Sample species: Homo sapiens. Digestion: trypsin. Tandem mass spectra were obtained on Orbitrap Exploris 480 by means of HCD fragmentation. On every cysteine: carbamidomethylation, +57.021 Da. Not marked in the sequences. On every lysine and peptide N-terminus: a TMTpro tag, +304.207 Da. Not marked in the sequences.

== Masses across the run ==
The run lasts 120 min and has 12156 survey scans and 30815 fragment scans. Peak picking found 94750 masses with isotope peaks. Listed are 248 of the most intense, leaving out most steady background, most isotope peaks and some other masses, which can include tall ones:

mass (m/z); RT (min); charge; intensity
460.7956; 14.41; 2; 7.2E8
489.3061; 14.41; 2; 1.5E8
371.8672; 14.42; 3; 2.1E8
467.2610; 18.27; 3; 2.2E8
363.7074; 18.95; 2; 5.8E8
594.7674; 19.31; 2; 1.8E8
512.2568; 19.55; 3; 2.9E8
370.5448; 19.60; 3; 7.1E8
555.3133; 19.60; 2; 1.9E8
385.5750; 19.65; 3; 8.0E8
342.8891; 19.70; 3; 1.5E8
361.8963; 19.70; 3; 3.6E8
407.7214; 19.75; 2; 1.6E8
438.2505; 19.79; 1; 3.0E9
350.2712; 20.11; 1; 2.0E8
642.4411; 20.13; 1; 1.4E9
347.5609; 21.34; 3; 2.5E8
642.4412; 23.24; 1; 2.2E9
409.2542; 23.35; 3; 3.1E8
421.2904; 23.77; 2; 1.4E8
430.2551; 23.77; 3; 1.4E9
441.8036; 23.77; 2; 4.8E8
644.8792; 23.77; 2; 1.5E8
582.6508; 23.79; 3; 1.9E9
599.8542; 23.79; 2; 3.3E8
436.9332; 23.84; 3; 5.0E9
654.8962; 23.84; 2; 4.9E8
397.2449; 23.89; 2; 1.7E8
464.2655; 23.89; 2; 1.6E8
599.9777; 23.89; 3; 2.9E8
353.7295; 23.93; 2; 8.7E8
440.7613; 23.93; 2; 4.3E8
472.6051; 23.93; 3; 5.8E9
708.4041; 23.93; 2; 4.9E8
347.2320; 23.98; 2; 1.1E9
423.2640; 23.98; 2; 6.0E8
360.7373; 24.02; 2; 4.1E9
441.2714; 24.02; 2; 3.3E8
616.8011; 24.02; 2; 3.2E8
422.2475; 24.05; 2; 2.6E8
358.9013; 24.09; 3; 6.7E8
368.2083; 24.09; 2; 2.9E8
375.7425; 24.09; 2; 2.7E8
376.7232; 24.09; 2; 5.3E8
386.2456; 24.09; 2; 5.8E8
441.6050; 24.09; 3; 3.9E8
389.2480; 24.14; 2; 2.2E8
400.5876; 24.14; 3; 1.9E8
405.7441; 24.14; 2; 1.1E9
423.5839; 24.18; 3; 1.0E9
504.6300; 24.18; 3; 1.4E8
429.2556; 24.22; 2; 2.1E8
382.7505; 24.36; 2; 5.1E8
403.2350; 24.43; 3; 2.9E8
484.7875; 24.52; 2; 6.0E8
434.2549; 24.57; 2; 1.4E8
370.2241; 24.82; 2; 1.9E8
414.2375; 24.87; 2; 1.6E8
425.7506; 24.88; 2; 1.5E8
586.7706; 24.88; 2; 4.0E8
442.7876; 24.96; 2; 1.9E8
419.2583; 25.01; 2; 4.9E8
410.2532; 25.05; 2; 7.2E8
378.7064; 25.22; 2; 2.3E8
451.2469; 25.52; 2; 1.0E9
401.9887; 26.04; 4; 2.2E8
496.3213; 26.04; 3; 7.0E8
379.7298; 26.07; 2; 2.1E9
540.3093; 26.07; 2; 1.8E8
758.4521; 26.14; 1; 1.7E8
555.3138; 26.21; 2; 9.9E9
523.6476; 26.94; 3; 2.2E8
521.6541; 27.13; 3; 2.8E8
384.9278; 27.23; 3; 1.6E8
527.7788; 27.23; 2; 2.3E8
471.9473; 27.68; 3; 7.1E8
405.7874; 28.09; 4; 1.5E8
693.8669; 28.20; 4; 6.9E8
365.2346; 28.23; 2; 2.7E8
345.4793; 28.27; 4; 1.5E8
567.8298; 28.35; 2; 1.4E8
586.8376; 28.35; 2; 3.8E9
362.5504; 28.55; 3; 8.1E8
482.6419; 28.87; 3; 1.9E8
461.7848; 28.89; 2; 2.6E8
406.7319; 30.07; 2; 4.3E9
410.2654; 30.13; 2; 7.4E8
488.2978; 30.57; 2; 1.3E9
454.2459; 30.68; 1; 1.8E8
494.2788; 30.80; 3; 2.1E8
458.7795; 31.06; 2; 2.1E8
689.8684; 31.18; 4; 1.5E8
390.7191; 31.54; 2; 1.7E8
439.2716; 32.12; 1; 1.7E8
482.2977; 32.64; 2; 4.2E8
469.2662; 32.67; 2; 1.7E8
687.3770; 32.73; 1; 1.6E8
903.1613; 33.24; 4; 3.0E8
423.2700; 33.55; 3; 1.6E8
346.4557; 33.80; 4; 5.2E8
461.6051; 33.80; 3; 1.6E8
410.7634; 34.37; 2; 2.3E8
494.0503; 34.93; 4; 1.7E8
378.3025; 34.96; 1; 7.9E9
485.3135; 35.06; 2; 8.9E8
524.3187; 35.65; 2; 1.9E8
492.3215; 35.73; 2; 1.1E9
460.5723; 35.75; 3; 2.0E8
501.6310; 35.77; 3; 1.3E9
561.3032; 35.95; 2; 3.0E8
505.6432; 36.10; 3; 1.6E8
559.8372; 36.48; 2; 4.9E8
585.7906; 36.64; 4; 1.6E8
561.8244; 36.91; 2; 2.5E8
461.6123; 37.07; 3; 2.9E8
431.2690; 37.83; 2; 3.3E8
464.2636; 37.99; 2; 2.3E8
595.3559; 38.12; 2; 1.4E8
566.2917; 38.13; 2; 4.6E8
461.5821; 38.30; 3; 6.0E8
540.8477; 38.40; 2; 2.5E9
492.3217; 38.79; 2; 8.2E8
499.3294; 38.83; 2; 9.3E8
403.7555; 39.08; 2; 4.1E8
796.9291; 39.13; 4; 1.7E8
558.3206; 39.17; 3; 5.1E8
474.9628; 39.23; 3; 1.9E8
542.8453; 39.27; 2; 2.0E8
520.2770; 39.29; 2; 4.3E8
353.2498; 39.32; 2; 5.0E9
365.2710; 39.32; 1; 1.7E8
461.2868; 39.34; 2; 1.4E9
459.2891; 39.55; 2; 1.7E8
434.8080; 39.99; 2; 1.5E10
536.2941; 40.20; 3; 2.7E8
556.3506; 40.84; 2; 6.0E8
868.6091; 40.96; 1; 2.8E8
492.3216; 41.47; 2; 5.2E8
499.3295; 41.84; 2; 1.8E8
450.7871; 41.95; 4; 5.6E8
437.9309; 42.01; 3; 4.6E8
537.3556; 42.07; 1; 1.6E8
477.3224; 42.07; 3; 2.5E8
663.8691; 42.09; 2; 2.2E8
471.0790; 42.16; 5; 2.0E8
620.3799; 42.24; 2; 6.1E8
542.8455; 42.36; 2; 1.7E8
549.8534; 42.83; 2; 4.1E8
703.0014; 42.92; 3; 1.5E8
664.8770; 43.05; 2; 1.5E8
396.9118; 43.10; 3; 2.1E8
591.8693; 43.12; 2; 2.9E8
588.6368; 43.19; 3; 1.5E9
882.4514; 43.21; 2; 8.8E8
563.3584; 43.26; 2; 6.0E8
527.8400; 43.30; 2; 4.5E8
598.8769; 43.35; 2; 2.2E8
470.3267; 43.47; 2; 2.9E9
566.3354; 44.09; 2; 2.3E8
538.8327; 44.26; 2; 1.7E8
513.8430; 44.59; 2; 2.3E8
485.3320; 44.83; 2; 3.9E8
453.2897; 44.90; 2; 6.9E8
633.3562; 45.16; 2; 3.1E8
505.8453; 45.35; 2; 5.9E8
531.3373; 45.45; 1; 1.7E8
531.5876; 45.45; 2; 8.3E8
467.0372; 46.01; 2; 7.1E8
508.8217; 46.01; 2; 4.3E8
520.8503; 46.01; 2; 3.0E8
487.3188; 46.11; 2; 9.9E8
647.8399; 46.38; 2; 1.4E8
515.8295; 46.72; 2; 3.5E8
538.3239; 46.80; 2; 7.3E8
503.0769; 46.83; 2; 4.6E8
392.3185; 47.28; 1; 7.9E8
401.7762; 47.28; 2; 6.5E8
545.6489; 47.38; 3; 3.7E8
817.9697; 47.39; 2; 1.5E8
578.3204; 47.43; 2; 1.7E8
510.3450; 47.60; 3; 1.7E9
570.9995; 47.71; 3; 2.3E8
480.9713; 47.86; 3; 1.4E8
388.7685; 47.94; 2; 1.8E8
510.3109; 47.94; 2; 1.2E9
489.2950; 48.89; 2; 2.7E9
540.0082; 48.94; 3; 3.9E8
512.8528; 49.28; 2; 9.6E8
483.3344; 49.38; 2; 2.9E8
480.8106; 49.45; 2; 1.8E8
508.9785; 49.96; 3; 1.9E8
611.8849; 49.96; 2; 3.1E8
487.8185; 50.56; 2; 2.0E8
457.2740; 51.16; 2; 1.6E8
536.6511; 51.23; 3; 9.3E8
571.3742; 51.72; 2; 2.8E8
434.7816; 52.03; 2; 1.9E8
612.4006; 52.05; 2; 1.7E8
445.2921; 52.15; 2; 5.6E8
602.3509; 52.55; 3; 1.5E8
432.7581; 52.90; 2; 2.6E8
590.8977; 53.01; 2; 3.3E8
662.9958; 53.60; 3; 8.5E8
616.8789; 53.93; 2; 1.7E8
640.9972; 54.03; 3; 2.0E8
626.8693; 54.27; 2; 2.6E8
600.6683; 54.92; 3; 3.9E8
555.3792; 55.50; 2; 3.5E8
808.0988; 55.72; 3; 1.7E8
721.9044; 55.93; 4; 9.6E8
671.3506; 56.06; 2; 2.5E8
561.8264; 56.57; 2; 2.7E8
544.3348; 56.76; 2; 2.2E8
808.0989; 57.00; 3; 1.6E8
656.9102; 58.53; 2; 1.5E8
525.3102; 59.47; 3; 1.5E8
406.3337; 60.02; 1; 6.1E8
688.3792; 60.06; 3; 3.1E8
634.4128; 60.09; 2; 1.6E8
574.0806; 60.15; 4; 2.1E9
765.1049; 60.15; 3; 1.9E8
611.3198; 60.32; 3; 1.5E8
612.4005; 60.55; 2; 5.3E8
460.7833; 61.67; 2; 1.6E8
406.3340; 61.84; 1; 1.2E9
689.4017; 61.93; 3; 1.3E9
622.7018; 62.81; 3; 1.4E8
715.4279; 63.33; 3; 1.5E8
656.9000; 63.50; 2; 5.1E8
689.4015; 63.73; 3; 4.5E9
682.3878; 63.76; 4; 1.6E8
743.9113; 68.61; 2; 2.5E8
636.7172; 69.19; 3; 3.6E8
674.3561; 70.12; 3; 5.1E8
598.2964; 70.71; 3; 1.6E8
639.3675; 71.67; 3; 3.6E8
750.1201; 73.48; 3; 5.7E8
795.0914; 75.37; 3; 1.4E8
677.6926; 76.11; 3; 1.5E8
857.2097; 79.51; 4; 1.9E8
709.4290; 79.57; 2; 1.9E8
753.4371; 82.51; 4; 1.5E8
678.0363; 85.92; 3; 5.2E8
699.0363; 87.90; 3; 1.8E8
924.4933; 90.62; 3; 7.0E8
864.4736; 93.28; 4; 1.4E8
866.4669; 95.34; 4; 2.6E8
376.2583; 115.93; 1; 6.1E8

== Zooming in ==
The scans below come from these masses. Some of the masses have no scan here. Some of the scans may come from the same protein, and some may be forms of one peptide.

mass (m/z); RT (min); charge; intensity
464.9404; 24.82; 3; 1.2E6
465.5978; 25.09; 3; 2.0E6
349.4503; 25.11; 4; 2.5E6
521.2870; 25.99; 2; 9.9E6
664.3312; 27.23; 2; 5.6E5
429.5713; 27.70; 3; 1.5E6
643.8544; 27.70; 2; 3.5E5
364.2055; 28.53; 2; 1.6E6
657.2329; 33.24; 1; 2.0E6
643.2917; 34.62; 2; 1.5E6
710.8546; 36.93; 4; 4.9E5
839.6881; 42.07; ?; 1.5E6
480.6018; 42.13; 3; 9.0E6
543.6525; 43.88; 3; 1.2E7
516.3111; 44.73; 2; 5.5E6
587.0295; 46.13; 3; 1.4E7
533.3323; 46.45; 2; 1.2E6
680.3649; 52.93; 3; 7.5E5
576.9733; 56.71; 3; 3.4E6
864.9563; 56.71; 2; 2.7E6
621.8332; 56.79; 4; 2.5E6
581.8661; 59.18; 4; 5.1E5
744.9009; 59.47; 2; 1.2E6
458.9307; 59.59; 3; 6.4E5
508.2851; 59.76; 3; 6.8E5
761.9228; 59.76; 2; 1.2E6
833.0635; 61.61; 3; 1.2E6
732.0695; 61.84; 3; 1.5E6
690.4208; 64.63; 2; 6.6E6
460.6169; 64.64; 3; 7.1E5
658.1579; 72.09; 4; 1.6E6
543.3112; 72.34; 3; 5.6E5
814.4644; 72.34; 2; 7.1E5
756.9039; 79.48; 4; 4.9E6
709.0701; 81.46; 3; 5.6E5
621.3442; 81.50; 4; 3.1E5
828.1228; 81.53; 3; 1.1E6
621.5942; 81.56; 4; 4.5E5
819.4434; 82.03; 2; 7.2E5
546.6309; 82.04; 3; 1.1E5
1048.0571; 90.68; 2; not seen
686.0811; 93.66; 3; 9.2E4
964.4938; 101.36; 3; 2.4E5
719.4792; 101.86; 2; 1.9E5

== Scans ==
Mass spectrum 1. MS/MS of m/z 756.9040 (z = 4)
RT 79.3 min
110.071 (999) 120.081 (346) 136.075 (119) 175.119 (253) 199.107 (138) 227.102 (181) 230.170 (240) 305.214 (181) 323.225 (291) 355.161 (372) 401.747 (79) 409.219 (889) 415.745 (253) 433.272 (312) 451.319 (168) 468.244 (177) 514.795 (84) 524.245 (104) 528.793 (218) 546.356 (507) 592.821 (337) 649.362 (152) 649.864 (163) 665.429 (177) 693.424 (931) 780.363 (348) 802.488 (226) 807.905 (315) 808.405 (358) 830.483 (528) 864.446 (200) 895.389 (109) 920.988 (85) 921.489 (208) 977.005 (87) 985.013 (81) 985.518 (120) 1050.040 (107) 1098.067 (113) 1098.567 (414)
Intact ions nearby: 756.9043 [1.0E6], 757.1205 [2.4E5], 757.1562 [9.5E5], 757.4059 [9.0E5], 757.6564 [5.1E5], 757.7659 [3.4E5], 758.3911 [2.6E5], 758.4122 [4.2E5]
Best match: QLFHPEQLITGKEDAANN[+0.9840]YAR - 98%
From: Tubulin alpha-1B chain (TUBA1B, P68363) (or a close relative)
Explained peaks:
110.071,immonium H
120.081,immonium F
136.075,immonium Y
175.119,y1+
199.107,internal PE-CO
227.102,internal PE
305.214,intact tag
355.161,internal PEQ
409.219,y3+
415.745,b4++
433.272,b1+
468.244,internal PEQL
524.245,y4+
528.793,b6++
546.356,b2+
592.821,b7++
649.362,b8++
649.864,b8++ isotope
665.429,a3+
693.424,b3+
780.363,y7+
802.488,a4+
807.905,y12++
808.405,y12++ isotope
830.483,b4+
864.446,y13++
895.389,y8+
920.988,y14++
985.013,y15++
985.518,y15++ isotope
1098.067,y17++

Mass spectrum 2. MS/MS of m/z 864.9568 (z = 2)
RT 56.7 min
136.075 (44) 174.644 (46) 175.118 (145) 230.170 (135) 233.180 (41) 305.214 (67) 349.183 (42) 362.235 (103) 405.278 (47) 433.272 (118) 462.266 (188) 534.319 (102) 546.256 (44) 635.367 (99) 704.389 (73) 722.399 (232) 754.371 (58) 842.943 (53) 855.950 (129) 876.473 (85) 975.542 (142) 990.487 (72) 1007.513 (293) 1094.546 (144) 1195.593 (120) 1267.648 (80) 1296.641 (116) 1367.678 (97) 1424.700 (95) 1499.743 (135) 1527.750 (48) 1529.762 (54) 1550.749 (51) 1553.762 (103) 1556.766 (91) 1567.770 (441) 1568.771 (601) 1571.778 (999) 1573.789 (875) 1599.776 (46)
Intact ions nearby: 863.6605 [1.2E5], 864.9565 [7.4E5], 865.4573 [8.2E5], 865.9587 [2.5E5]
Best match: GATTSPGVYELSSR - 99%
From: IgGFc-binding protein (FCGBP, Q9Y6R7)
Explained peaks:
136.075,immonium Y
175.118,y1+
305.214,intact tag
349.183,y3+
362.235,b1+
405.278,a2+
433.272,b2+
462.266,y4+
534.319,b3+
546.256,internal PGVYE
635.367,b4+
704.389,b5-H2O+
722.399,b5+
754.371,y6+
855.950,p-H2O++
876.473,b7+
975.542,b8+
990.487,y9-NH3+
1007.513,y9+
1094.546,y10+
1195.593,y11+
1267.648,b10+
1296.641,y12+
1367.678,y13+

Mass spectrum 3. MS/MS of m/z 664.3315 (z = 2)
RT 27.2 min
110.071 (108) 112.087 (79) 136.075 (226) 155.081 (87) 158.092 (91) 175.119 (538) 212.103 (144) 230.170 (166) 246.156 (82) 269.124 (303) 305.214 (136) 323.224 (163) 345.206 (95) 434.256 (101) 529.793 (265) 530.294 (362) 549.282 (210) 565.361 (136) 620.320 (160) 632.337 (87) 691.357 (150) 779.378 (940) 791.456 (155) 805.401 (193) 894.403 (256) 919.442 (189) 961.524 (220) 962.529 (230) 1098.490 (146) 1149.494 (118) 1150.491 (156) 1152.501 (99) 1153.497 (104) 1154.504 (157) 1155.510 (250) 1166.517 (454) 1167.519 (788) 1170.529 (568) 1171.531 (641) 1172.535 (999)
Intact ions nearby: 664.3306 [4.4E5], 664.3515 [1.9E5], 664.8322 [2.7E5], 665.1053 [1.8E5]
Best match: EDAANNYAR - 99%
From: Tubulin alpha-1B chain (TUBA1B, P68363) (or a close relative)
Explained peaks:
112.087,immonium R-NH3
136.075,immonium Y
158.092,y1-NH3+
175.119,y1+
246.156,y2+
305.214,intact tag
434.256,b1+
549.282,b2+
620.320,b3+
691.357,b4+
779.378,y7+
805.401,b5+
894.403,y8+
919.442,b6+

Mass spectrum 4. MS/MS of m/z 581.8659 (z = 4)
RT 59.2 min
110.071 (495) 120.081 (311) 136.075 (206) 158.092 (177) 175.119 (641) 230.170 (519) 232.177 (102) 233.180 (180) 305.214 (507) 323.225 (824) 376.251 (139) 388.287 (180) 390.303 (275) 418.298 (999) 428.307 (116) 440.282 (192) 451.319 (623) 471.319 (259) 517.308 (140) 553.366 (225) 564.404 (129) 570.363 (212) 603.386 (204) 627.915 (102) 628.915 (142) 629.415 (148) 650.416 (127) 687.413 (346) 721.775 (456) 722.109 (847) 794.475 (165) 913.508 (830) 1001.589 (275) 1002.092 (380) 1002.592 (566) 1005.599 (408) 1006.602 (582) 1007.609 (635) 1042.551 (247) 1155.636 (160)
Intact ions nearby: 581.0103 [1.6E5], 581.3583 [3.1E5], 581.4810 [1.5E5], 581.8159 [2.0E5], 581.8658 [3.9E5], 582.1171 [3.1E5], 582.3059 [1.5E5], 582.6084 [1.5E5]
Best match: KKIEPEAVLQTR - 99%
From: Band 4.1-like protein 1 (EPB41L1, Q9H4G0)
Explained peaks:
158.092,y1-NH3+
175.119,y1+
305.214,intact tag
428.307,b3+++
471.319,b4+++
517.308,y4+
570.363,b7+++
603.386,b8+++
687.413,y6+
794.475,y11++
913.508,y8+
1042.551,y9+
1155.636,y10+

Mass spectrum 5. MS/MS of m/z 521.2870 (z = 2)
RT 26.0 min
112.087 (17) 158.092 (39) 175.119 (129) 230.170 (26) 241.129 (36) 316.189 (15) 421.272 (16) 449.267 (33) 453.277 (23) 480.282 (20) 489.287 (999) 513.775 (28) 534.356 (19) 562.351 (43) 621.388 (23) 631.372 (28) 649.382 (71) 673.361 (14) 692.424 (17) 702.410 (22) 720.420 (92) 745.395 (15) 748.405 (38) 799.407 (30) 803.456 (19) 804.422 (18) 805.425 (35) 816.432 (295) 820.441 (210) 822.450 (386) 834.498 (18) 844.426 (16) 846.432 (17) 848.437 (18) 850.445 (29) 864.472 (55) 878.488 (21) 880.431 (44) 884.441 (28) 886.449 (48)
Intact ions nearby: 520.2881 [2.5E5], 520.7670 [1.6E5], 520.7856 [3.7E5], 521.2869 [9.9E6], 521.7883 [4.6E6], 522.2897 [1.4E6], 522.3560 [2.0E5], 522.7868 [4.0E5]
Best match: GSLSAM[+15.9949]R - 50%; SLGSAM[+15.9949]R - 45%
The fragments do not clearly separate these candidates.
From: Glutathione S-transferase kappa 1 (GSTK1, Q9Y2Q3), if the peptide is right
Explained peaks for the leading candidate:
112.087,immonium R-NH3
158.092,y1-NH3+
175.119,y1+
421.272,a2+
449.267,b2+
489.287,p-CH4SO++
534.356,a3+
562.351,b3+
621.388,a4+
631.372,b4-H2O+
649.382,b4+
692.424,a5+
702.410,b5-H2O+
720.420,b5+
803.456,b6-CH4SO+

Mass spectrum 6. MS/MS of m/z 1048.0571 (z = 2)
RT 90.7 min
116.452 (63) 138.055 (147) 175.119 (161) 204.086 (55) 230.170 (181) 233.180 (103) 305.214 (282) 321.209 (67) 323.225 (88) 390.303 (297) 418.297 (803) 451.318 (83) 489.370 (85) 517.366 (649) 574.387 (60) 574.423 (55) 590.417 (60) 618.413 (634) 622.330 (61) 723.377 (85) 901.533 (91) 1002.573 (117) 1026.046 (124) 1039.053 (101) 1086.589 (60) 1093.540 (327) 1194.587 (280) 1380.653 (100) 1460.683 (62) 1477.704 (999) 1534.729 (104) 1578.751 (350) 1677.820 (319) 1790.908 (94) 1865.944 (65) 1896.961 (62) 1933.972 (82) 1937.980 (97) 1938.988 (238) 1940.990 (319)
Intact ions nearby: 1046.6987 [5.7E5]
Best match: LVTPGETPSWTGSGFVR - 99%
From: Laminin subunit beta-2 (LAMB2, P55268)
Explained peaks:
175.119,y1+
305.214,intact tag
390.303,a1+
418.297,b1+
489.370,a2+
517.366,b2+
590.417,a3+
618.413,b3+
622.330,y6+
723.377,y7+
901.533,b6+
1002.573,b7+
1039.053,p-H2O++
1093.540,y10+
1194.587,y11+
1380.653,y13+
1460.683,y14-NH3+
1477.704,y14+
1578.751,y15+
1677.820,y16+

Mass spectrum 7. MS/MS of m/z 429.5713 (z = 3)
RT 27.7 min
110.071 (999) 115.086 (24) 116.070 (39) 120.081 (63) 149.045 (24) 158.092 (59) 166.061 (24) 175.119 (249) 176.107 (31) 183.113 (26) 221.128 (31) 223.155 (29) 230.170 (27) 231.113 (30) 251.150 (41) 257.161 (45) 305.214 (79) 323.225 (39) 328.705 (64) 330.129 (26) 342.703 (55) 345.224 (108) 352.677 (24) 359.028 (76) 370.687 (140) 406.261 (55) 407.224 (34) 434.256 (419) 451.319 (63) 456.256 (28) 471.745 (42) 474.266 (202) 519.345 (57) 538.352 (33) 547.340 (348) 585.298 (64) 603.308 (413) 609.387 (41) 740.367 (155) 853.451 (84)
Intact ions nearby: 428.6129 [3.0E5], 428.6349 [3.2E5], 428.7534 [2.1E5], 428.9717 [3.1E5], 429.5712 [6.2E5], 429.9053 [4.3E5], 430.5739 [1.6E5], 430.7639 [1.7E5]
Best match: ELHEEAVR - 99%
From: Dystrophin (DMD, P11532)
Explained peaks:
110.071,immonium H
158.092,y1-NH3+
175.119,y1+
223.155,internal LH-CO
251.150,internal LH
257.161,y2-NH3+
305.214,intact tag
330.129,internal EEA
342.703,b3++
345.224,y3+
370.687,y6++
406.261,a1+
407.224,b4++
434.256,b1+
456.256,y4-H2O+
471.745,b5++
474.266,y4+
519.345,a2+
547.340,b2+
585.298,y5-H2O+
603.308,y5+
740.367,y6+
853.451,y7+

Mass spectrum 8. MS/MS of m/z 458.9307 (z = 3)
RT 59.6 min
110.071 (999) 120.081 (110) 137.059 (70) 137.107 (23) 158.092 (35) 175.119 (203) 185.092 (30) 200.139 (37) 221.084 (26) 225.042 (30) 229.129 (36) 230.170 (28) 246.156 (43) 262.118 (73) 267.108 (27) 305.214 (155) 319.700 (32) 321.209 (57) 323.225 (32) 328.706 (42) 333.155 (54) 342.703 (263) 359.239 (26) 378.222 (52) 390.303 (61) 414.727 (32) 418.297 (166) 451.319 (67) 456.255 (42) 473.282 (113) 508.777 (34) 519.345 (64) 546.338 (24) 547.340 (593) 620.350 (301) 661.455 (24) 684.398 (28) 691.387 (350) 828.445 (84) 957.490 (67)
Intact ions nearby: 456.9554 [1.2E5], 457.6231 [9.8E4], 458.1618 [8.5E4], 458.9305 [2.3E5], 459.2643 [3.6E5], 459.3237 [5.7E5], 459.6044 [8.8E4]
Best match: LEHAFNIAR - 99%
From: Dystrophin (DMD, P11532)
Explained peaks:
110.071,immonium H
120.081,immonium F
158.092,y1-NH3+
175.119,y1+
229.129,y2-NH3+
246.156,y2+
262.118,internal FN
267.108,internal EH
305.214,intact tag
333.155,internal AFN
342.703,b3++
359.239,y3+
378.222,b4++
390.303,a1+
414.727,y7++
418.297,b1+
456.255,y4-NH3+
473.282,y4+
508.777,b6++
519.345,a2+
547.340,b2+
620.350,y5+
684.398,b3+
691.387,y6+
828.445,y7+
957.490,y8+

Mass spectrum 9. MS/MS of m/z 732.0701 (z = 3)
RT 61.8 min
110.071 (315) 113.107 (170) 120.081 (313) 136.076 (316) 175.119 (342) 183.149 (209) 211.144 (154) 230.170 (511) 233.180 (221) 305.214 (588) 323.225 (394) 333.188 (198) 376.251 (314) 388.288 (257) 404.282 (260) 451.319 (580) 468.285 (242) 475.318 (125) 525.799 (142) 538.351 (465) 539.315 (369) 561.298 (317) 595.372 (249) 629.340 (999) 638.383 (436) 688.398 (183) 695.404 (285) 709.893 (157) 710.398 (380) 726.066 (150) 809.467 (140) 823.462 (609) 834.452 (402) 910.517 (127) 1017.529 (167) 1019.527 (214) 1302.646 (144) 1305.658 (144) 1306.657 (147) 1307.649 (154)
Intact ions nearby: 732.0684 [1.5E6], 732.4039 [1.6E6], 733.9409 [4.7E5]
Best match: unknown

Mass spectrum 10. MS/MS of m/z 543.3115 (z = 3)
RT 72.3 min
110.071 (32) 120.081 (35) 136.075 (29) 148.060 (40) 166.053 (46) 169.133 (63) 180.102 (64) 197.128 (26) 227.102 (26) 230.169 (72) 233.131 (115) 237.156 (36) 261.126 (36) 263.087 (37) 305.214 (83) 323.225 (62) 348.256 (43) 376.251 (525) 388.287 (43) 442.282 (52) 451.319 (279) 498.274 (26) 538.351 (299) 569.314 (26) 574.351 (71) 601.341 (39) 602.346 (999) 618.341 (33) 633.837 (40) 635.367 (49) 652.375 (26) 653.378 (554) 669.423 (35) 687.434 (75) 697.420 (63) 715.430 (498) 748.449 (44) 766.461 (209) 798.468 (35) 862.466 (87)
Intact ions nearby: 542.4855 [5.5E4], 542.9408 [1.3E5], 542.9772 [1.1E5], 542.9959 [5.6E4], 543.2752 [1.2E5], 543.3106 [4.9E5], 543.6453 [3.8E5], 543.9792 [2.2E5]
Best match: APEIM[+15.9949]LN[+0.9840]SK - 99%
From: Mitogen-activated protein kinase 3 (MAPK3, P27361) (or a close relative)
Explained peaks:
227.102,internal PE
233.131,internal IM[+15.9949]-CO
261.126,internal IM[+15.9949]
305.214,intact tag
348.256,a1+
376.251,b1+
451.319,y1+
538.351,y2+
569.314,y7-H2O++
574.351,a3+
602.346,b3+
635.367,y3-H2O+
653.378,y3+
687.434,a4+
697.420,b4-H2O+
715.430,b4+
748.449,y4-H2O+
766.461,y4+
798.468,b5-CH4SO+
862.466,b5+

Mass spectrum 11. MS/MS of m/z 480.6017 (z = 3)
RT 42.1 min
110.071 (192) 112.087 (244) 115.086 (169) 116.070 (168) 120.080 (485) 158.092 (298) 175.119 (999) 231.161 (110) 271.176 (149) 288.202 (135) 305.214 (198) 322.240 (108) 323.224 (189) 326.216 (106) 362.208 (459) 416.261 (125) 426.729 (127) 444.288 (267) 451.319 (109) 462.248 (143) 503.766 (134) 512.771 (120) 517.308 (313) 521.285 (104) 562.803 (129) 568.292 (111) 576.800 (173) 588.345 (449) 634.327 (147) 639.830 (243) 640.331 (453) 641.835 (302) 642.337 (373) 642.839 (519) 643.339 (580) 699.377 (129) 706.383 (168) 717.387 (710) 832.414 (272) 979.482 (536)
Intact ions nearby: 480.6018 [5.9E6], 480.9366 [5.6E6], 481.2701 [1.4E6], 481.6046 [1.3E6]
Best match: RFDEATQLR - 99%
From: ATP-dependent 6-phosphofructokinase, liver type (PFKL, P17858)
Explained peaks:
112.087,immonium R-NH3
120.080,immonium F
158.092,y1-NH3+
175.119,y1+
231.161,b1++
271.176,y2-NH3+
288.202,y2+
305.214,intact tag
362.208,b3++
416.261,y3+
426.729,b4++
462.248,b5++
503.766,b6-H2O++
512.771,b6++
517.308,y4+
568.292,b7-NH3++
576.800,b7++
588.345,y5+
699.377,y6-H2O+
706.383,b3-NH3+
717.387,y6+
832.414,y7+
979.482,y8+

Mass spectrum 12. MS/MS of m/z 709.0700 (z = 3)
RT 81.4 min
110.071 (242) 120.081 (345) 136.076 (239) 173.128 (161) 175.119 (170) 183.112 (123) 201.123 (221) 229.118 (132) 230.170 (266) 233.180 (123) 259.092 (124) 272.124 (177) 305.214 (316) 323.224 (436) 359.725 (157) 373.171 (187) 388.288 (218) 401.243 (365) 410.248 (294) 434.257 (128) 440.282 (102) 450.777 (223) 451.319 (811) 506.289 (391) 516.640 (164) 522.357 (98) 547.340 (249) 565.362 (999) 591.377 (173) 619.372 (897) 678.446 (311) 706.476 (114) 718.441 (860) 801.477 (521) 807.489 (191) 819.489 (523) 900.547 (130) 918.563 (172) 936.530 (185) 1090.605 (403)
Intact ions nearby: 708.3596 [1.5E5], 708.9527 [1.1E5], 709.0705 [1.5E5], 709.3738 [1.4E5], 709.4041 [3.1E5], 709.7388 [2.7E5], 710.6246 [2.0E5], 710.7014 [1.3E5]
Best match: SNIVTVGDVEEINK - 99%
From: Utrophin (UTRN, P46939)
Explained peaks:
173.128,internal VT-CO
183.112,internal VT-H2O
201.123,internal VT
229.118,internal VE
259.092,internal EE
272.124,internal VGD
305.214,intact tag
373.171,internal TVGD
451.319,y1+
506.289,b2+
565.362,y2+
591.377,a3+
619.372,b3+
678.446,y3+
718.441,b4+
801.477,b5-H2O+
807.489,y4+
819.489,b5+
900.547,b6-H2O+
918.563,b6+
936.530,y5+
1090.605,b8+

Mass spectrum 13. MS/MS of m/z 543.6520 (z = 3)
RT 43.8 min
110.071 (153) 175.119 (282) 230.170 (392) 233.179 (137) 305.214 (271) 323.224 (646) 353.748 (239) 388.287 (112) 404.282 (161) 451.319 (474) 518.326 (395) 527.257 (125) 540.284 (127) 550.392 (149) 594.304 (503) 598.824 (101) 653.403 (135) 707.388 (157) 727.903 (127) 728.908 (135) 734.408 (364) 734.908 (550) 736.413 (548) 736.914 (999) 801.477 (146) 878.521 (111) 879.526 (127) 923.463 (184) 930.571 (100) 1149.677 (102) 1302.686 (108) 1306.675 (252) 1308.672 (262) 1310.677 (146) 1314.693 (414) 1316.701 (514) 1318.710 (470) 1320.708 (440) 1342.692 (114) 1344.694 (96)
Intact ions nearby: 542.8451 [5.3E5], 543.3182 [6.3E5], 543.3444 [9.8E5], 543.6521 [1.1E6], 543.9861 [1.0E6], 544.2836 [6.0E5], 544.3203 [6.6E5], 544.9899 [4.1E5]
Best match: SSDLTDRVK - 99%
From: Aquaporin-1 (AQP1, P29972)
Explained peaks:
305.214,intact tag
353.748,y3++
451.319,y1+
518.326,y6++
540.284,b7++
550.392,y2+
594.304,b3+
707.388,b4+
923.463,b6+

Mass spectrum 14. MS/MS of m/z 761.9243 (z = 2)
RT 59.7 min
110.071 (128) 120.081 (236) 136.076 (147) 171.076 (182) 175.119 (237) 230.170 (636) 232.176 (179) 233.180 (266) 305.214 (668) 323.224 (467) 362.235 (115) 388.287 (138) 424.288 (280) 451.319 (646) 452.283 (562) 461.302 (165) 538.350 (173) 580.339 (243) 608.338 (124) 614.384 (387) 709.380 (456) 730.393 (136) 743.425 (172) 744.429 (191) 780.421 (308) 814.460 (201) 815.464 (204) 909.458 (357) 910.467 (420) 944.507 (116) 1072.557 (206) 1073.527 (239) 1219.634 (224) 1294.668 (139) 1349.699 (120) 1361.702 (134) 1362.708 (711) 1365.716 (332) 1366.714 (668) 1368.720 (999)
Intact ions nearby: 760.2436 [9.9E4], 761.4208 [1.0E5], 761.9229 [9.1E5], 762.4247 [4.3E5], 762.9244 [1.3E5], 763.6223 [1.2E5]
Best match: FQEAEYK - 99%
From: C-type mannose receptor 2 (MRC2, Q9UBG0)
Explained peaks:
120.081,immonium F
136.076,immonium Y
305.214,intact tag
424.288,a1+
451.319,y1+
452.283,b1+
580.339,b2+
614.384,y2+
709.380,b3+
743.425,y3+
780.421,b4+
814.460,y4+
815.464,y4+ isotope
909.458,b5+

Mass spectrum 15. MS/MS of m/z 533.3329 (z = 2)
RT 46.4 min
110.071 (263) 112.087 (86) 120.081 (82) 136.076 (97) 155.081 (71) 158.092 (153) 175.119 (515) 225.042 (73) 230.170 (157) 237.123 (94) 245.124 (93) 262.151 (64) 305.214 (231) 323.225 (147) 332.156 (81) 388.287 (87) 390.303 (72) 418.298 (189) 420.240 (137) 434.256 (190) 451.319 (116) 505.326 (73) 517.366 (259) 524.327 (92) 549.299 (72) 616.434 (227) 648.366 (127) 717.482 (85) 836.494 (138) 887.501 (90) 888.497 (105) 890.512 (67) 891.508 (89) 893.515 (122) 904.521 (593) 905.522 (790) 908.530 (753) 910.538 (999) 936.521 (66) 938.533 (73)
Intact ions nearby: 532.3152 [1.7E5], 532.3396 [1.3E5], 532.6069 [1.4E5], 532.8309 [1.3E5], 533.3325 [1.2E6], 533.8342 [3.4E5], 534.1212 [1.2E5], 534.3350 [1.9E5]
Best match: LVVTSSR - 99%
From: WD repeat-containing protein 37 (WDR37, Q9Y2I8)
Explained peaks:
112.087,immonium R-NH3
158.092,y1-NH3+
175.119,y1+
245.124,y2-NH3+
262.151,y2+
305.214,intact tag
332.156,y3-NH3+
390.303,a1+
418.298,b1+
517.366,b2+
524.327,p-H2O++
549.299,y5+
616.434,b3+
648.366,y6+
717.482,b4+

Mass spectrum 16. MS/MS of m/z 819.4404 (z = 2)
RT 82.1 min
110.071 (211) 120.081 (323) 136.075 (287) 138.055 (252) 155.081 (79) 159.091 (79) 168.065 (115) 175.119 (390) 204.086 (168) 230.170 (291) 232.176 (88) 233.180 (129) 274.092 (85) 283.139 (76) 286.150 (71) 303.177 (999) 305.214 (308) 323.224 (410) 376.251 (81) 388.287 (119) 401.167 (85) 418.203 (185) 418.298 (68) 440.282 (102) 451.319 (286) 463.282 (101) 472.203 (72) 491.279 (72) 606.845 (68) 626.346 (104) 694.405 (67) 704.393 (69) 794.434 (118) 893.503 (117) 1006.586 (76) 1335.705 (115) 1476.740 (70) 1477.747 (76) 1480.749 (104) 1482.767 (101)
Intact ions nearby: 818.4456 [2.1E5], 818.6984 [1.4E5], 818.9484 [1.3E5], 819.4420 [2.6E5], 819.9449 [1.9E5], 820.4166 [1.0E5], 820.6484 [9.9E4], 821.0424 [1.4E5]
Best match: GEVGFVLVDN[+0.9840]QR - 99%
From: IgGFc-binding protein (FCGBP, Q9Y6R7)
Explained peaks:
120.081,immonium F
175.119,y1+
286.150,y2-NH3+
303.177,y2+
305.214,intact tag
418.203,y3+
463.282,a2+
491.279,b2+
794.434,b5+
893.503,b6+
1006.586,b7+
1335.705,b10+

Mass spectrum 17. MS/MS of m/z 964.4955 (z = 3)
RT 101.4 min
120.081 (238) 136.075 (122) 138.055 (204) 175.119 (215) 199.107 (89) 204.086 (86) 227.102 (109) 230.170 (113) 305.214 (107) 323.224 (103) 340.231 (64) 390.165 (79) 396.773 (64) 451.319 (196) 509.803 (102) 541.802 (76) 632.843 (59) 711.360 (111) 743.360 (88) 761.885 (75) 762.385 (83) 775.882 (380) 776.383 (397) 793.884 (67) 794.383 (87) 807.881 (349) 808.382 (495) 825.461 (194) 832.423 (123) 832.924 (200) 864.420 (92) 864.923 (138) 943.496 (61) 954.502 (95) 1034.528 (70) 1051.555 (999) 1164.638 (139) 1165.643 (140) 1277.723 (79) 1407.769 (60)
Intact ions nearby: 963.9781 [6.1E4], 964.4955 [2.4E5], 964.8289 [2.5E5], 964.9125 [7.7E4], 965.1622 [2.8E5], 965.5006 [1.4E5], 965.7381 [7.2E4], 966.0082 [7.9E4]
Best match: RVFIM[+15.9949]DNCEELIPEYLNFIR - 90%
From: Heat shock protein HSP 90-alpha (HSP90AA1, P07900)
Explained peaks:
120.081,immonium F
136.075,immonium Y
175.119,y1+
199.107,internal PE-CO
227.102,internal PE
305.214,intact tag
390.165,internal PEY
541.802,b6++
743.360,b9++
807.881,b10++
808.382,b10++ isotope
825.461,y6+
864.420,b11++
864.923,b11++ isotope
954.502,y7+
1034.528,y8-NH3+
1051.555,y8+
1164.638,y9+
1165.643,y9+ isotope
1277.723,y10+

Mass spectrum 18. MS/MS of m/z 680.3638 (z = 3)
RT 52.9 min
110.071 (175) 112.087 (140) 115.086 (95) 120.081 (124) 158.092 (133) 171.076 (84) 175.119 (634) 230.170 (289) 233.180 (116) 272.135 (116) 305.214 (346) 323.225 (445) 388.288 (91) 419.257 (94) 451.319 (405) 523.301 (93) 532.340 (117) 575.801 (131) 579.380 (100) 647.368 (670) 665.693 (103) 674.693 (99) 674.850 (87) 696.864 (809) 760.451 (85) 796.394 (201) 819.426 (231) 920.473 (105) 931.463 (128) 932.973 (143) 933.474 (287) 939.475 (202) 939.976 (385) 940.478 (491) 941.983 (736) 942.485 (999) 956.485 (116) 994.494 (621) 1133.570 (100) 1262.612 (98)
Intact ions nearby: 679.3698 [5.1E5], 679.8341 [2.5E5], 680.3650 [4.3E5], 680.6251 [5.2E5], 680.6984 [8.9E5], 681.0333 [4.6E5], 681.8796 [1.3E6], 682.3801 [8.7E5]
Best match: unidentified

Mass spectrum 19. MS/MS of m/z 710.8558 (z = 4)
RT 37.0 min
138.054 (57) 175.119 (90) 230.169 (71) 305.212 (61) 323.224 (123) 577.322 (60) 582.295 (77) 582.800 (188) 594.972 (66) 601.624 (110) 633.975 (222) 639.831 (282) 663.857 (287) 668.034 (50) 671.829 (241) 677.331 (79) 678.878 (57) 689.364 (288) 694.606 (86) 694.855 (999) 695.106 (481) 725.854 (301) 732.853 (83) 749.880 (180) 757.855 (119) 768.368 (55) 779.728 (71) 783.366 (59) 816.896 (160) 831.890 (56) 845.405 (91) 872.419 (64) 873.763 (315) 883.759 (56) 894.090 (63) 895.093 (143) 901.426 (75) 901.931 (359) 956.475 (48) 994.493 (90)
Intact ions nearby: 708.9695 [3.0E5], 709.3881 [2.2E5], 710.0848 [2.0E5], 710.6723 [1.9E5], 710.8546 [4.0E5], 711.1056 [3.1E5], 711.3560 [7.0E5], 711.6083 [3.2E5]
Best match: unidentified

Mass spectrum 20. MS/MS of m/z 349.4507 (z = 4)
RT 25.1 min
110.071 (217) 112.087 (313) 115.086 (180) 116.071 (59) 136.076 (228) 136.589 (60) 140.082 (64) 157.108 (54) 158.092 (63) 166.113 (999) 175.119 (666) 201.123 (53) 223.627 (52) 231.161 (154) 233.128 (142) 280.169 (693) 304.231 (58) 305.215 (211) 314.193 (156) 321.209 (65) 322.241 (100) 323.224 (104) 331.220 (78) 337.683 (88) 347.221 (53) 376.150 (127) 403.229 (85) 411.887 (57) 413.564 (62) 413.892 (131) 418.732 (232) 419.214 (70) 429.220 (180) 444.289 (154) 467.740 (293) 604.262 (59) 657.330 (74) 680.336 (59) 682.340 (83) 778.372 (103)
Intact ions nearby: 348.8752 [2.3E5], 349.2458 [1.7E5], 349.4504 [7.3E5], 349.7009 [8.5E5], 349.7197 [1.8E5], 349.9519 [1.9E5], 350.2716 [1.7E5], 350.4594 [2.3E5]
Best match: RPYDLDRR - 99%
From: Scaffold attachment factor B1 (SAFB, Q15424) (or a close relative)
Explained peaks:
112.087,immonium R-NH3
136.076,immonium Y
157.108,y1-H2O+
158.092,y1-NH3+
166.113,y2++
175.119,y1+
223.627,y3++
231.161,b1++
280.169,y4++
305.215,intact tag
314.193,y2-NH3+
331.220,y2+
337.683,y5++
376.150,internal PYD
418.732,b4++
419.214,y6++
429.220,y3-NH3+
467.740,y7++
604.262,internal PYDLD
657.330,y5-NH3+

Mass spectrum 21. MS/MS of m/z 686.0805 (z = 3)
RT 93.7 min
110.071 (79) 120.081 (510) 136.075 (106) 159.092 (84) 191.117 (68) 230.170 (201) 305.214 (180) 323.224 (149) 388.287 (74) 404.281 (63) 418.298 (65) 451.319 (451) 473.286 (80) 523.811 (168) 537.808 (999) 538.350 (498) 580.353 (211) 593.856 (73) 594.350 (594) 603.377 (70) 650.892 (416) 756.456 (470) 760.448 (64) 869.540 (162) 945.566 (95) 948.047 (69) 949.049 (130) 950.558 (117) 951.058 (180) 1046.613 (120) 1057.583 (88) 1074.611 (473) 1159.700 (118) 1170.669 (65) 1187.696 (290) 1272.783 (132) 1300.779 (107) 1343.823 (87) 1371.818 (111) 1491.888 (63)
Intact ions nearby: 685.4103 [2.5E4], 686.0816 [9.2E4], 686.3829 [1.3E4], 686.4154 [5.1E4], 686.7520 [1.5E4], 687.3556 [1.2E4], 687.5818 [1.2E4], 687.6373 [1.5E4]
Best match: RLLEEEIIAFSK - 99%
From: Septin-10 (SEPTIN10, Q9P0V9)
Explained peaks:
120.081,immonium F
305.214,intact tag
451.319,y1+
473.286,b5++
537.808,b6++
538.350,y2+
594.350,b7++
650.892,b8++
756.456,y4+
869.540,y5+
945.566,b5+
1046.613,a6+
1057.583,b6-NH3+
1074.611,b6+
1159.700,a7+
1170.669,b7-NH3+
1187.696,b7+
1272.783,a8+
1300.779,b8+
1343.823,a9+
1371.818,b9+

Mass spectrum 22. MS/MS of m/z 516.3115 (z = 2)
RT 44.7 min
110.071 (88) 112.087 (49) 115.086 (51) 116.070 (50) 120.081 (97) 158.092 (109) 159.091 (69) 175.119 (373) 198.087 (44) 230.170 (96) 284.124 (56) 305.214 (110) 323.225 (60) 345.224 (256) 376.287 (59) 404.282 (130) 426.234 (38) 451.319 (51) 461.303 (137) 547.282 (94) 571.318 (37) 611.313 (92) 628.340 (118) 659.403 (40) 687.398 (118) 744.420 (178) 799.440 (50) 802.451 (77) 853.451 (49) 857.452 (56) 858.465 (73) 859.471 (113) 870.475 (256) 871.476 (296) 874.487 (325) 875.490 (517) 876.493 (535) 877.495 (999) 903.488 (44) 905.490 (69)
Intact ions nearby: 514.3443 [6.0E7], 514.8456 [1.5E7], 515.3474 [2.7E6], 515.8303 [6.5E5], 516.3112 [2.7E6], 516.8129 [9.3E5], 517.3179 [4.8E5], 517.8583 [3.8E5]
Best match: VGPEGLR - 99%
From: Collagen alpha-3(V) chain (COL5A3, P25940)
Explained peaks:
112.087,immonium R-NH3
158.092,y1-NH3+
175.119,y1+
284.124,internal GPE
305.214,intact tag
345.224,y3+
376.287,a1+
404.282,b1+
461.303,b2+
571.318,y5+
611.313,y6-NH3+
628.340,y6+
659.403,a4+
687.398,b4+
744.420,b5+

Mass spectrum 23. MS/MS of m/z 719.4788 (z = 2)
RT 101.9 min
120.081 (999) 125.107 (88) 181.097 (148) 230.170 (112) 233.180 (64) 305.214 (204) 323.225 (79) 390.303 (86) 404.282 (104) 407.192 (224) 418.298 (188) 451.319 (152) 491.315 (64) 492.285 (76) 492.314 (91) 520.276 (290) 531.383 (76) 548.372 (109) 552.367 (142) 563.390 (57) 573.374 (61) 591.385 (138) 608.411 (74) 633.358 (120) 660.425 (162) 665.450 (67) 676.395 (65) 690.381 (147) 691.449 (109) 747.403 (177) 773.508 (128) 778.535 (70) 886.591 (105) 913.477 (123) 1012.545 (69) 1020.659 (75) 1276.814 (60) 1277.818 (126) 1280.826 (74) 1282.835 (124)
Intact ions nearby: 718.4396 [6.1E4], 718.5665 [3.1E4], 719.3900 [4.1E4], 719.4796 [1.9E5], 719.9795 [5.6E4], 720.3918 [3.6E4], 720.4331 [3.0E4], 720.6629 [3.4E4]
Best match: LLELLTK - 50%; ILEIITK - 50%
The sequence fits with Ile and with Leu.
From: Tetratricopeptide repeat protein 39A (TTC39A, Q5SRH9) (or a close relative)
Explained peaks for the leading candidate:
305.214,intact tag
390.303,a1+
418.298,b1+
451.319,y1+
531.383,b2+
552.367,y2+
660.425,b3+
665.450,y3+
773.508,b4+
778.535,y4+
886.591,b5+
1020.659,y6+

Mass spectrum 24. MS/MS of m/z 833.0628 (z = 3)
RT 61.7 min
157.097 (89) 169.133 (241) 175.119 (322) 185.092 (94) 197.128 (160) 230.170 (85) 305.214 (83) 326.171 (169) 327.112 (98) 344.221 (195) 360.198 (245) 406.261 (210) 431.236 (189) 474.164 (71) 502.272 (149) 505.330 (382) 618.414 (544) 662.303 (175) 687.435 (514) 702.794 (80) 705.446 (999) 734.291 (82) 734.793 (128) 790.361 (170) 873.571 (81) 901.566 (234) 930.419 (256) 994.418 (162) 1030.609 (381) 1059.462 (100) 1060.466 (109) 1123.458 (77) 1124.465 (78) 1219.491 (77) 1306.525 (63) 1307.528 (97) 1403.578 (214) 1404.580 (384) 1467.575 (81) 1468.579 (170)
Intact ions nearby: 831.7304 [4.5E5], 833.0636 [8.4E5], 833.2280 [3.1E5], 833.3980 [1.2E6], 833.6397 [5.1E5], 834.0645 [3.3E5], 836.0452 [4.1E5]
Best match: TVLSPVEPSCEGM[+15.9949]QCAAGQR - 99%
From: IgGFc-binding protein (FCGBP, Q9Y6R7)
Explained peaks:
157.097,internal SP-CO
169.133,internal PV-CO
175.119,y1+
185.092,internal SP
197.128,internal PV
305.214,intact tag
326.171,internal PVE
360.198,y3+
406.261,b1+
431.236,y4+
474.164,internal EPSC
502.272,y5+
505.330,b2+
618.414,b3+
662.303,y6+
687.435,b4-H2O+
705.446,b4+
734.291,y13++
734.793,y13++ isotope
790.361,y7+
873.571,a6+
901.566,b6+
930.419,y9-CH4SO+
994.418,y9+
1030.609,b7+
1059.462,y10-CH4SO+
1060.466,y10-CH4SO+ isotope
1123.458,y10+
1124.465,y10+ isotope
1219.491,y11-CH4SO+
1306.525,y12-CH4SO+
1307.528,y12-CH4SO+ isotope
1403.578,y13-CH4SO+
1467.575,y13+

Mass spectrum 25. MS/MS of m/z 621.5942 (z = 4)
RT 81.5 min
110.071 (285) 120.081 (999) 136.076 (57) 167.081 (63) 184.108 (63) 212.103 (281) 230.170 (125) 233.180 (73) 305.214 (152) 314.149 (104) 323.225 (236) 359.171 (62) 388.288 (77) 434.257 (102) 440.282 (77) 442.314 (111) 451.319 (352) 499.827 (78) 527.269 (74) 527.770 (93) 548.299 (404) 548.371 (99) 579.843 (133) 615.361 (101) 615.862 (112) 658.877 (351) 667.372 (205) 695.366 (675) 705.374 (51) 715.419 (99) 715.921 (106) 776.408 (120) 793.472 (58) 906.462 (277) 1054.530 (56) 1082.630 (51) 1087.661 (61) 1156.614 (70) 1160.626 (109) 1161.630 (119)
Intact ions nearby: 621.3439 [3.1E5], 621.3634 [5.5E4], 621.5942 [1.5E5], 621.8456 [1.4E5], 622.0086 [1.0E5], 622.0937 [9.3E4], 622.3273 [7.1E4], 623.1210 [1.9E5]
Best match: ENFPNFLSACDKK selected as M+1 - 99%
From: Protein S100-A7A (S100A7A, Q86SG5) (or a close relative)
Explained peaks:
120.081,immonium F
184.108,internal PN-CO
212.103,internal PN
305.214,intact tag
359.171,internal NFP
434.257,b1+
442.314,y2++
451.319,y1+
499.827,y3++
548.299,b2+
579.843,y4++
615.361,y5++
615.862,y5++ isotope
658.877,y6++
667.372,a3+
695.366,b3+
715.419,y7++
715.921,y7++ isotope
906.462,b5+

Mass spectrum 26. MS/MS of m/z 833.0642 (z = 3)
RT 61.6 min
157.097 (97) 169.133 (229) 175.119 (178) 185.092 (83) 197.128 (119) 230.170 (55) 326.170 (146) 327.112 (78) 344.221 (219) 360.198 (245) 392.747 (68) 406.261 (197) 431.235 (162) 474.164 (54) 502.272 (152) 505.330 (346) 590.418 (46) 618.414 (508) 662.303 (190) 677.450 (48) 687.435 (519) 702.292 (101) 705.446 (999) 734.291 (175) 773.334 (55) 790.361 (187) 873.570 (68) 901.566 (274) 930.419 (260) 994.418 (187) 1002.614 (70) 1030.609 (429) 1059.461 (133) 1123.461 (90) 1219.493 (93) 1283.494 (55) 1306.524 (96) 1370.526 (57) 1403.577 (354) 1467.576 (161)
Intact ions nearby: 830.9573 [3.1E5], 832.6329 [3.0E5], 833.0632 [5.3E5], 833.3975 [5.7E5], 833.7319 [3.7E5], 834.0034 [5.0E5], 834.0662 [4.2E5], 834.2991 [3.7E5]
Same precursor as scan 24 and at about the same time. Shared peaks include that scan's y4+, y5+, y6+, y7+, y9+, y10+, y13+ and y13++.
Best match: TVLSPVEPSCEGM[+15.9949]QCAAGQR - 99%
From: IgGFc-binding protein (FCGBP, Q9Y6R7)
Explained peaks:
157.097,internal SP-CO
169.133,internal PV-CO
175.119,y1+
185.092,internal SP
197.128,internal PV
326.170,internal PVE
360.198,y3+
406.261,b1+
431.235,y4+
474.164,internal EPSC
502.272,y5+
505.330,b2+
590.418,a3+
618.414,b3+
662.303,y6+
677.450,a4+
687.435,b4-H2O+
702.292,y13-CH4SO++
705.446,b4+
734.291,y13++
773.334,y7-NH3+
790.361,y7+
873.570,a6+
901.566,b6+
930.419,y9-CH4SO+
994.418,y9+
1002.614,a7+
1030.609,b7+
1059.461,y10-CH4SO+
1123.461,y10+
1219.493,y11-CH4SO+
1283.494,y11+
1306.524,y12-CH4SO+
1370.526,y12+
1403.577,y13-CH4SO+
1467.576,y13+

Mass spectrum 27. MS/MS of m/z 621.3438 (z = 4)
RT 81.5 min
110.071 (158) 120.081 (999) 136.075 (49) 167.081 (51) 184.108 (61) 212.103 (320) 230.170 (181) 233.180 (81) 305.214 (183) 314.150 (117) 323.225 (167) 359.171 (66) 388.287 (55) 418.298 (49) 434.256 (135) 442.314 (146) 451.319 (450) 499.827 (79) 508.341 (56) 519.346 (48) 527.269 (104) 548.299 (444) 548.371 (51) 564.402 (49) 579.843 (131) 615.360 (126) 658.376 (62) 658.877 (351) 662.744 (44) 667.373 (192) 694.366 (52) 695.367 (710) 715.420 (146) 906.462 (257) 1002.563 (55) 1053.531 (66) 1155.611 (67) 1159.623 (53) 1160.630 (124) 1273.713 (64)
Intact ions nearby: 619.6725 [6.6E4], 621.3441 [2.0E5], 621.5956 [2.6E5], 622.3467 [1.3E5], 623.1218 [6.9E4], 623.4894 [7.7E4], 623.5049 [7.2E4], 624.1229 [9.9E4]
Best match: ENFPNFLSACDKK - 99%
From: Protein S100-A7A (S100A7A, Q86SG5) (or a close relative)
Explained peaks:
120.081,immonium F
184.108,internal PN-CO
212.103,internal PN
305.214,intact tag
359.171,internal NFP
434.256,b1+
442.314,y2++
451.319,y1+
499.827,y3++
548.299,b2+
579.843,y4++
615.360,y5++
658.877,y6++
667.373,a3+
695.367,b3+
715.420,y7++
906.462,b5+
1053.531,b6+

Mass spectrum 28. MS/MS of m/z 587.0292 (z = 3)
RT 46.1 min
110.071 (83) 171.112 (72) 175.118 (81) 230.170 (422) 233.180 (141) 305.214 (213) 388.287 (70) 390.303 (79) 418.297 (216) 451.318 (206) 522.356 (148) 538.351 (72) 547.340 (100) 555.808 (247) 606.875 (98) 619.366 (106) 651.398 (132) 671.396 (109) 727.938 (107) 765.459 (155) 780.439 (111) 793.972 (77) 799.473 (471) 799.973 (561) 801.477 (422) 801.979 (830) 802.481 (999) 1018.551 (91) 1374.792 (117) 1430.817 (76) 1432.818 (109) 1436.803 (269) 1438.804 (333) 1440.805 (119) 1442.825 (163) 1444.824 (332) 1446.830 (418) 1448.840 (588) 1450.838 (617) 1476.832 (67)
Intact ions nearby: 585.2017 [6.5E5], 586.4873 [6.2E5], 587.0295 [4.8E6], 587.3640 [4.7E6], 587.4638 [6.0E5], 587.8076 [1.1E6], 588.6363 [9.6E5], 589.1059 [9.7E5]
Best match: LEKEEAK - 90%
From: cAMP-dependent protein kinase type I-alpha regulatory subunit (PRKAR1A, P10644)
Explained peaks:
305.214,intact tag
390.303,a1+
418.297,b1+
451.318,y1+
522.356,y2+
547.340,b2+
606.875,y5++
619.366,b5++
651.398,y3+
671.396,y6++
780.439,y4+

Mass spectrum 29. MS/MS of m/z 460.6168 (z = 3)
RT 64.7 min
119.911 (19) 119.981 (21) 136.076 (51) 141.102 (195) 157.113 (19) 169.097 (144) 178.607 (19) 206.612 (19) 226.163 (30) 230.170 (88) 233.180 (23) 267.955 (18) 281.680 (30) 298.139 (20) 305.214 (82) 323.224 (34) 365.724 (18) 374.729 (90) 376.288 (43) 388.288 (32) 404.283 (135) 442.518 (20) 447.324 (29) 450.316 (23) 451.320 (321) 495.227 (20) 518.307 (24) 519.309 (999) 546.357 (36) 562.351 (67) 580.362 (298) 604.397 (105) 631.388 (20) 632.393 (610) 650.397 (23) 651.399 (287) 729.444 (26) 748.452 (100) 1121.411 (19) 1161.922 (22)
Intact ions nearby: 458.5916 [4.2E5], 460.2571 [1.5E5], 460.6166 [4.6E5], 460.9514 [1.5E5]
Best match: VDLPAEK - 99%
From: IgGFc-binding protein (FCGBP, Q9Y6R7)
Explained peaks:
141.102,internal PA-CO
169.097,internal PA
226.163,y1++
281.680,y2-H2O++
298.139,internal PAE
305.214,intact tag
365.724,y4-H2O++
374.729,y4++
376.288,a1+
404.283,b1+
451.320,y1+
519.309,b2+
562.351,y2-H2O+
580.362,y2+
604.397,a3+
632.393,b3+
651.399,y3+
729.444,b4+
748.452,y4+

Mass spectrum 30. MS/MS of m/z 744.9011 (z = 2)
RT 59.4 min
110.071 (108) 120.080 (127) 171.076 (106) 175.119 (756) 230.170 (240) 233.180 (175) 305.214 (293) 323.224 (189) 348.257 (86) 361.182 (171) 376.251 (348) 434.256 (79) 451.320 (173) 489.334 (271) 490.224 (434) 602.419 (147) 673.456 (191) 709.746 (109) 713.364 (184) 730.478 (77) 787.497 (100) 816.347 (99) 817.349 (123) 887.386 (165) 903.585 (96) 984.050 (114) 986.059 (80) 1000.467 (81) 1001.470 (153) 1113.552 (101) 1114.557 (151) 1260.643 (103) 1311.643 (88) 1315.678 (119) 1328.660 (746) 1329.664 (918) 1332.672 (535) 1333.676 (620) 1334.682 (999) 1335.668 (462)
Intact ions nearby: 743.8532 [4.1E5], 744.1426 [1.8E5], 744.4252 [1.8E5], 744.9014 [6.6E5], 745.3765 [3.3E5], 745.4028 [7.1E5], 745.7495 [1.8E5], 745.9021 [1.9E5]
Best match: ALLAGGPDEADR - 99%
From: Lysosomal dipeptide transporter MFSD1 (MFSD1, Q9H3U5)
Explained peaks:
175.119,y1+
305.214,intact tag
348.257,a1+
361.182,y3+
376.251,b1+
489.334,b2+
490.224,y4+
602.419,b3+
673.456,b4+
730.478,b5+
787.497,b6+
816.347,y8+
887.386,y9+
1000.467,y10+
1113.552,y11+

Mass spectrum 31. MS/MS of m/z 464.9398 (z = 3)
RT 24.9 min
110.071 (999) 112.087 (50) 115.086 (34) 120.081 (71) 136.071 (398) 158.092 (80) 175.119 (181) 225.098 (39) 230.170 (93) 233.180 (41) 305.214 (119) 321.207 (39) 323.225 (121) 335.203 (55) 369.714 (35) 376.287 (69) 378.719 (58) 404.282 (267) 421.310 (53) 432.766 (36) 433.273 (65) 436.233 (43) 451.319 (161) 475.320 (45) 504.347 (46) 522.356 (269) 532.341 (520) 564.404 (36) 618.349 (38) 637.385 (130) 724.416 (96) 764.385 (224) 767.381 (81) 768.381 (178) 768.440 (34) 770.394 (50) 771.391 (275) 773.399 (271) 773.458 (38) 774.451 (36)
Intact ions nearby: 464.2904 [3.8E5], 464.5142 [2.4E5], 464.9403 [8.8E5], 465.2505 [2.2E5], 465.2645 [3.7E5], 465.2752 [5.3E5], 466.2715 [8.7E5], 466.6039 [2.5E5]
Best match: INHSDAK - 99%
From: Protein FAM3B (FAM3B, P58499)
Explained peaks:
110.071,immonium H
225.098,internal HS
305.214,intact tag
335.203,b3++
369.714,b4-H2O++
378.719,b4++
436.233,b5++
451.319,y1+
504.347,a2+
522.356,y2+
532.341,b2+
637.385,y3+
724.416,y4+

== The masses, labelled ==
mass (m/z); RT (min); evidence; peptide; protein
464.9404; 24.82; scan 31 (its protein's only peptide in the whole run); INHSDAK; FAM3B (rests on one peptide)
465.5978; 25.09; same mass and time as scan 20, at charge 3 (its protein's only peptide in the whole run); RPYDLDRR; SAFB (or a close relative) (rests on one peptide)
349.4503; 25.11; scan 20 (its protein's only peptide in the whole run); RPYDLDRR; SAFB (or a close relative) (rests on one peptide)
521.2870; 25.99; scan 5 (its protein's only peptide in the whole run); GSLSAM[+15.9949]R (uncertain); GSTK1, if the peptide is right (rests on one peptide)
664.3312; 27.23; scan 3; EDAANNYAR; TUBA1B (or a close relative)
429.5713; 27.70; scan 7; ELHEEAVR; DMD
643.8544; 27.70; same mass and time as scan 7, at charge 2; ELHEEAVR; DMD
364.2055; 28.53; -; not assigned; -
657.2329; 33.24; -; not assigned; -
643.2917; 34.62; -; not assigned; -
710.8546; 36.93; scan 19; not assigned; -
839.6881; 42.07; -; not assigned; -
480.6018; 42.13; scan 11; RFDEATQLR; PFKL
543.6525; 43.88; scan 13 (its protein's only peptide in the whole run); SSDLTDRVK; AQP1 (rests on one peptide)
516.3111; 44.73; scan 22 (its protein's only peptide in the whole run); VGPEGLR; COL5A3 (rests on one peptide)
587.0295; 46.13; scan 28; LEKEEAK; PRKAR1A
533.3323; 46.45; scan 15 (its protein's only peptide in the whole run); LVVTSSR; WDR37 (rests on one peptide)
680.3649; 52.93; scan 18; not assigned; -
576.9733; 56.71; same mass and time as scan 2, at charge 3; GATTSPGVYELSSR; FCGBP
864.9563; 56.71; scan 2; GATTSPGVYELSSR; FCGBP
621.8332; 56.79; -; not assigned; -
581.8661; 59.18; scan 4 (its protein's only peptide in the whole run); KKIEPEAVLQTR; EPB41L1 (rests on one peptide)
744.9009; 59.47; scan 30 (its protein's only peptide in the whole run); ALLAGGPDEADR; MFSD1 (rests on one peptide)
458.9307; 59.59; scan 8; LEHAFNIAR; DMD
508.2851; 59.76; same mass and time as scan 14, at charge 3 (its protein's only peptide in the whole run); FQEAEYK; MRC2 (rests on one peptide)
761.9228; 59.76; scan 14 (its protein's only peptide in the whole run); FQEAEYK; MRC2 (rests on one peptide)
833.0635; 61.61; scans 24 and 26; TVLSPVEPSCEGM[+15.9949]QCAAGQR; FCGBP
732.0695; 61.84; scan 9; not assigned; -
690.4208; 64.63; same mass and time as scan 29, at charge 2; VDLPAEK; FCGBP
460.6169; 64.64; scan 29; VDLPAEK; FCGBP
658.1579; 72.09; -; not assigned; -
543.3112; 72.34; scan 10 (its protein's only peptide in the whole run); APEIM[+15.9949]LN[+0.9840]SK; MAPK3 (or a close relative) (rests on one peptide)
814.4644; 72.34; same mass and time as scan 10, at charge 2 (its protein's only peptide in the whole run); APEIM[+15.9949]LN[+0.9840]SK; MAPK3 (or a close relative) (rests on one peptide)
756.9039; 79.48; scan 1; QLFHPEQLITGKEDAANN[+0.9840]YAR; TUBA1B (or a close relative)
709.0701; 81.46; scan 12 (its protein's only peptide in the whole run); SNIVTVGDVEEINK; UTRN (rests on one peptide)
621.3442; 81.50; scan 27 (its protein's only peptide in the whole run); ENFPNFLSACDKK; S100A7A (or a close relative) (rests on one peptide)
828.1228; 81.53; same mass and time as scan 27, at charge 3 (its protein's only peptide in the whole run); ENFPNFLSACDKK; S100A7A (or a close relative) (rests on one peptide)
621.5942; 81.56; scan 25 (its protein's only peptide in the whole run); ENFPNFLSACDKK selected as M+1; S100A7A (or a close relative) (rests on one peptide)
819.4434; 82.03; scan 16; GEVGFVLVDN[+0.9840]QR; FCGBP
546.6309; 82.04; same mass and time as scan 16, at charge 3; GEVGFVLVDN[+0.9840]QR; FCGBP
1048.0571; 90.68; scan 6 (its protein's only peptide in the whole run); LVTPGETPSWTGSGFVR; LAMB2 (rests on one peptide)
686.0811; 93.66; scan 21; RLLEEEIIAFSK; SEPTIN10
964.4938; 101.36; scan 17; RVFIM[+15.9949]DNCEELIPEYLNFIR; HSP90AA1
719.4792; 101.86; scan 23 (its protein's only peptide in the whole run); LLELLTK (I or L uncertain); TTC39A (or a close relative) (rests on one peptide)

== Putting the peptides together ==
- Scans 1 and 3: 2 peptides of Tubulin alpha-1B chain (TUBA1B, P68363). These scans cover residues 85-105 of its 451 residues. Each could also come from a close relative.
- Scans 2, 16, 24, 26 and 29: 4 peptides of IgGFc-binding protein (FCGBP, Q9Y6R7). These scans cover residues 435-454, 545-556, 5251-5264 and 5318-5324 of its 5405 residues.
- Scans 7 and 8: 2 peptides of Dystrophin (DMD, P11532). These scans cover residues 196-204 and 1353-1360 of its 3685 residues.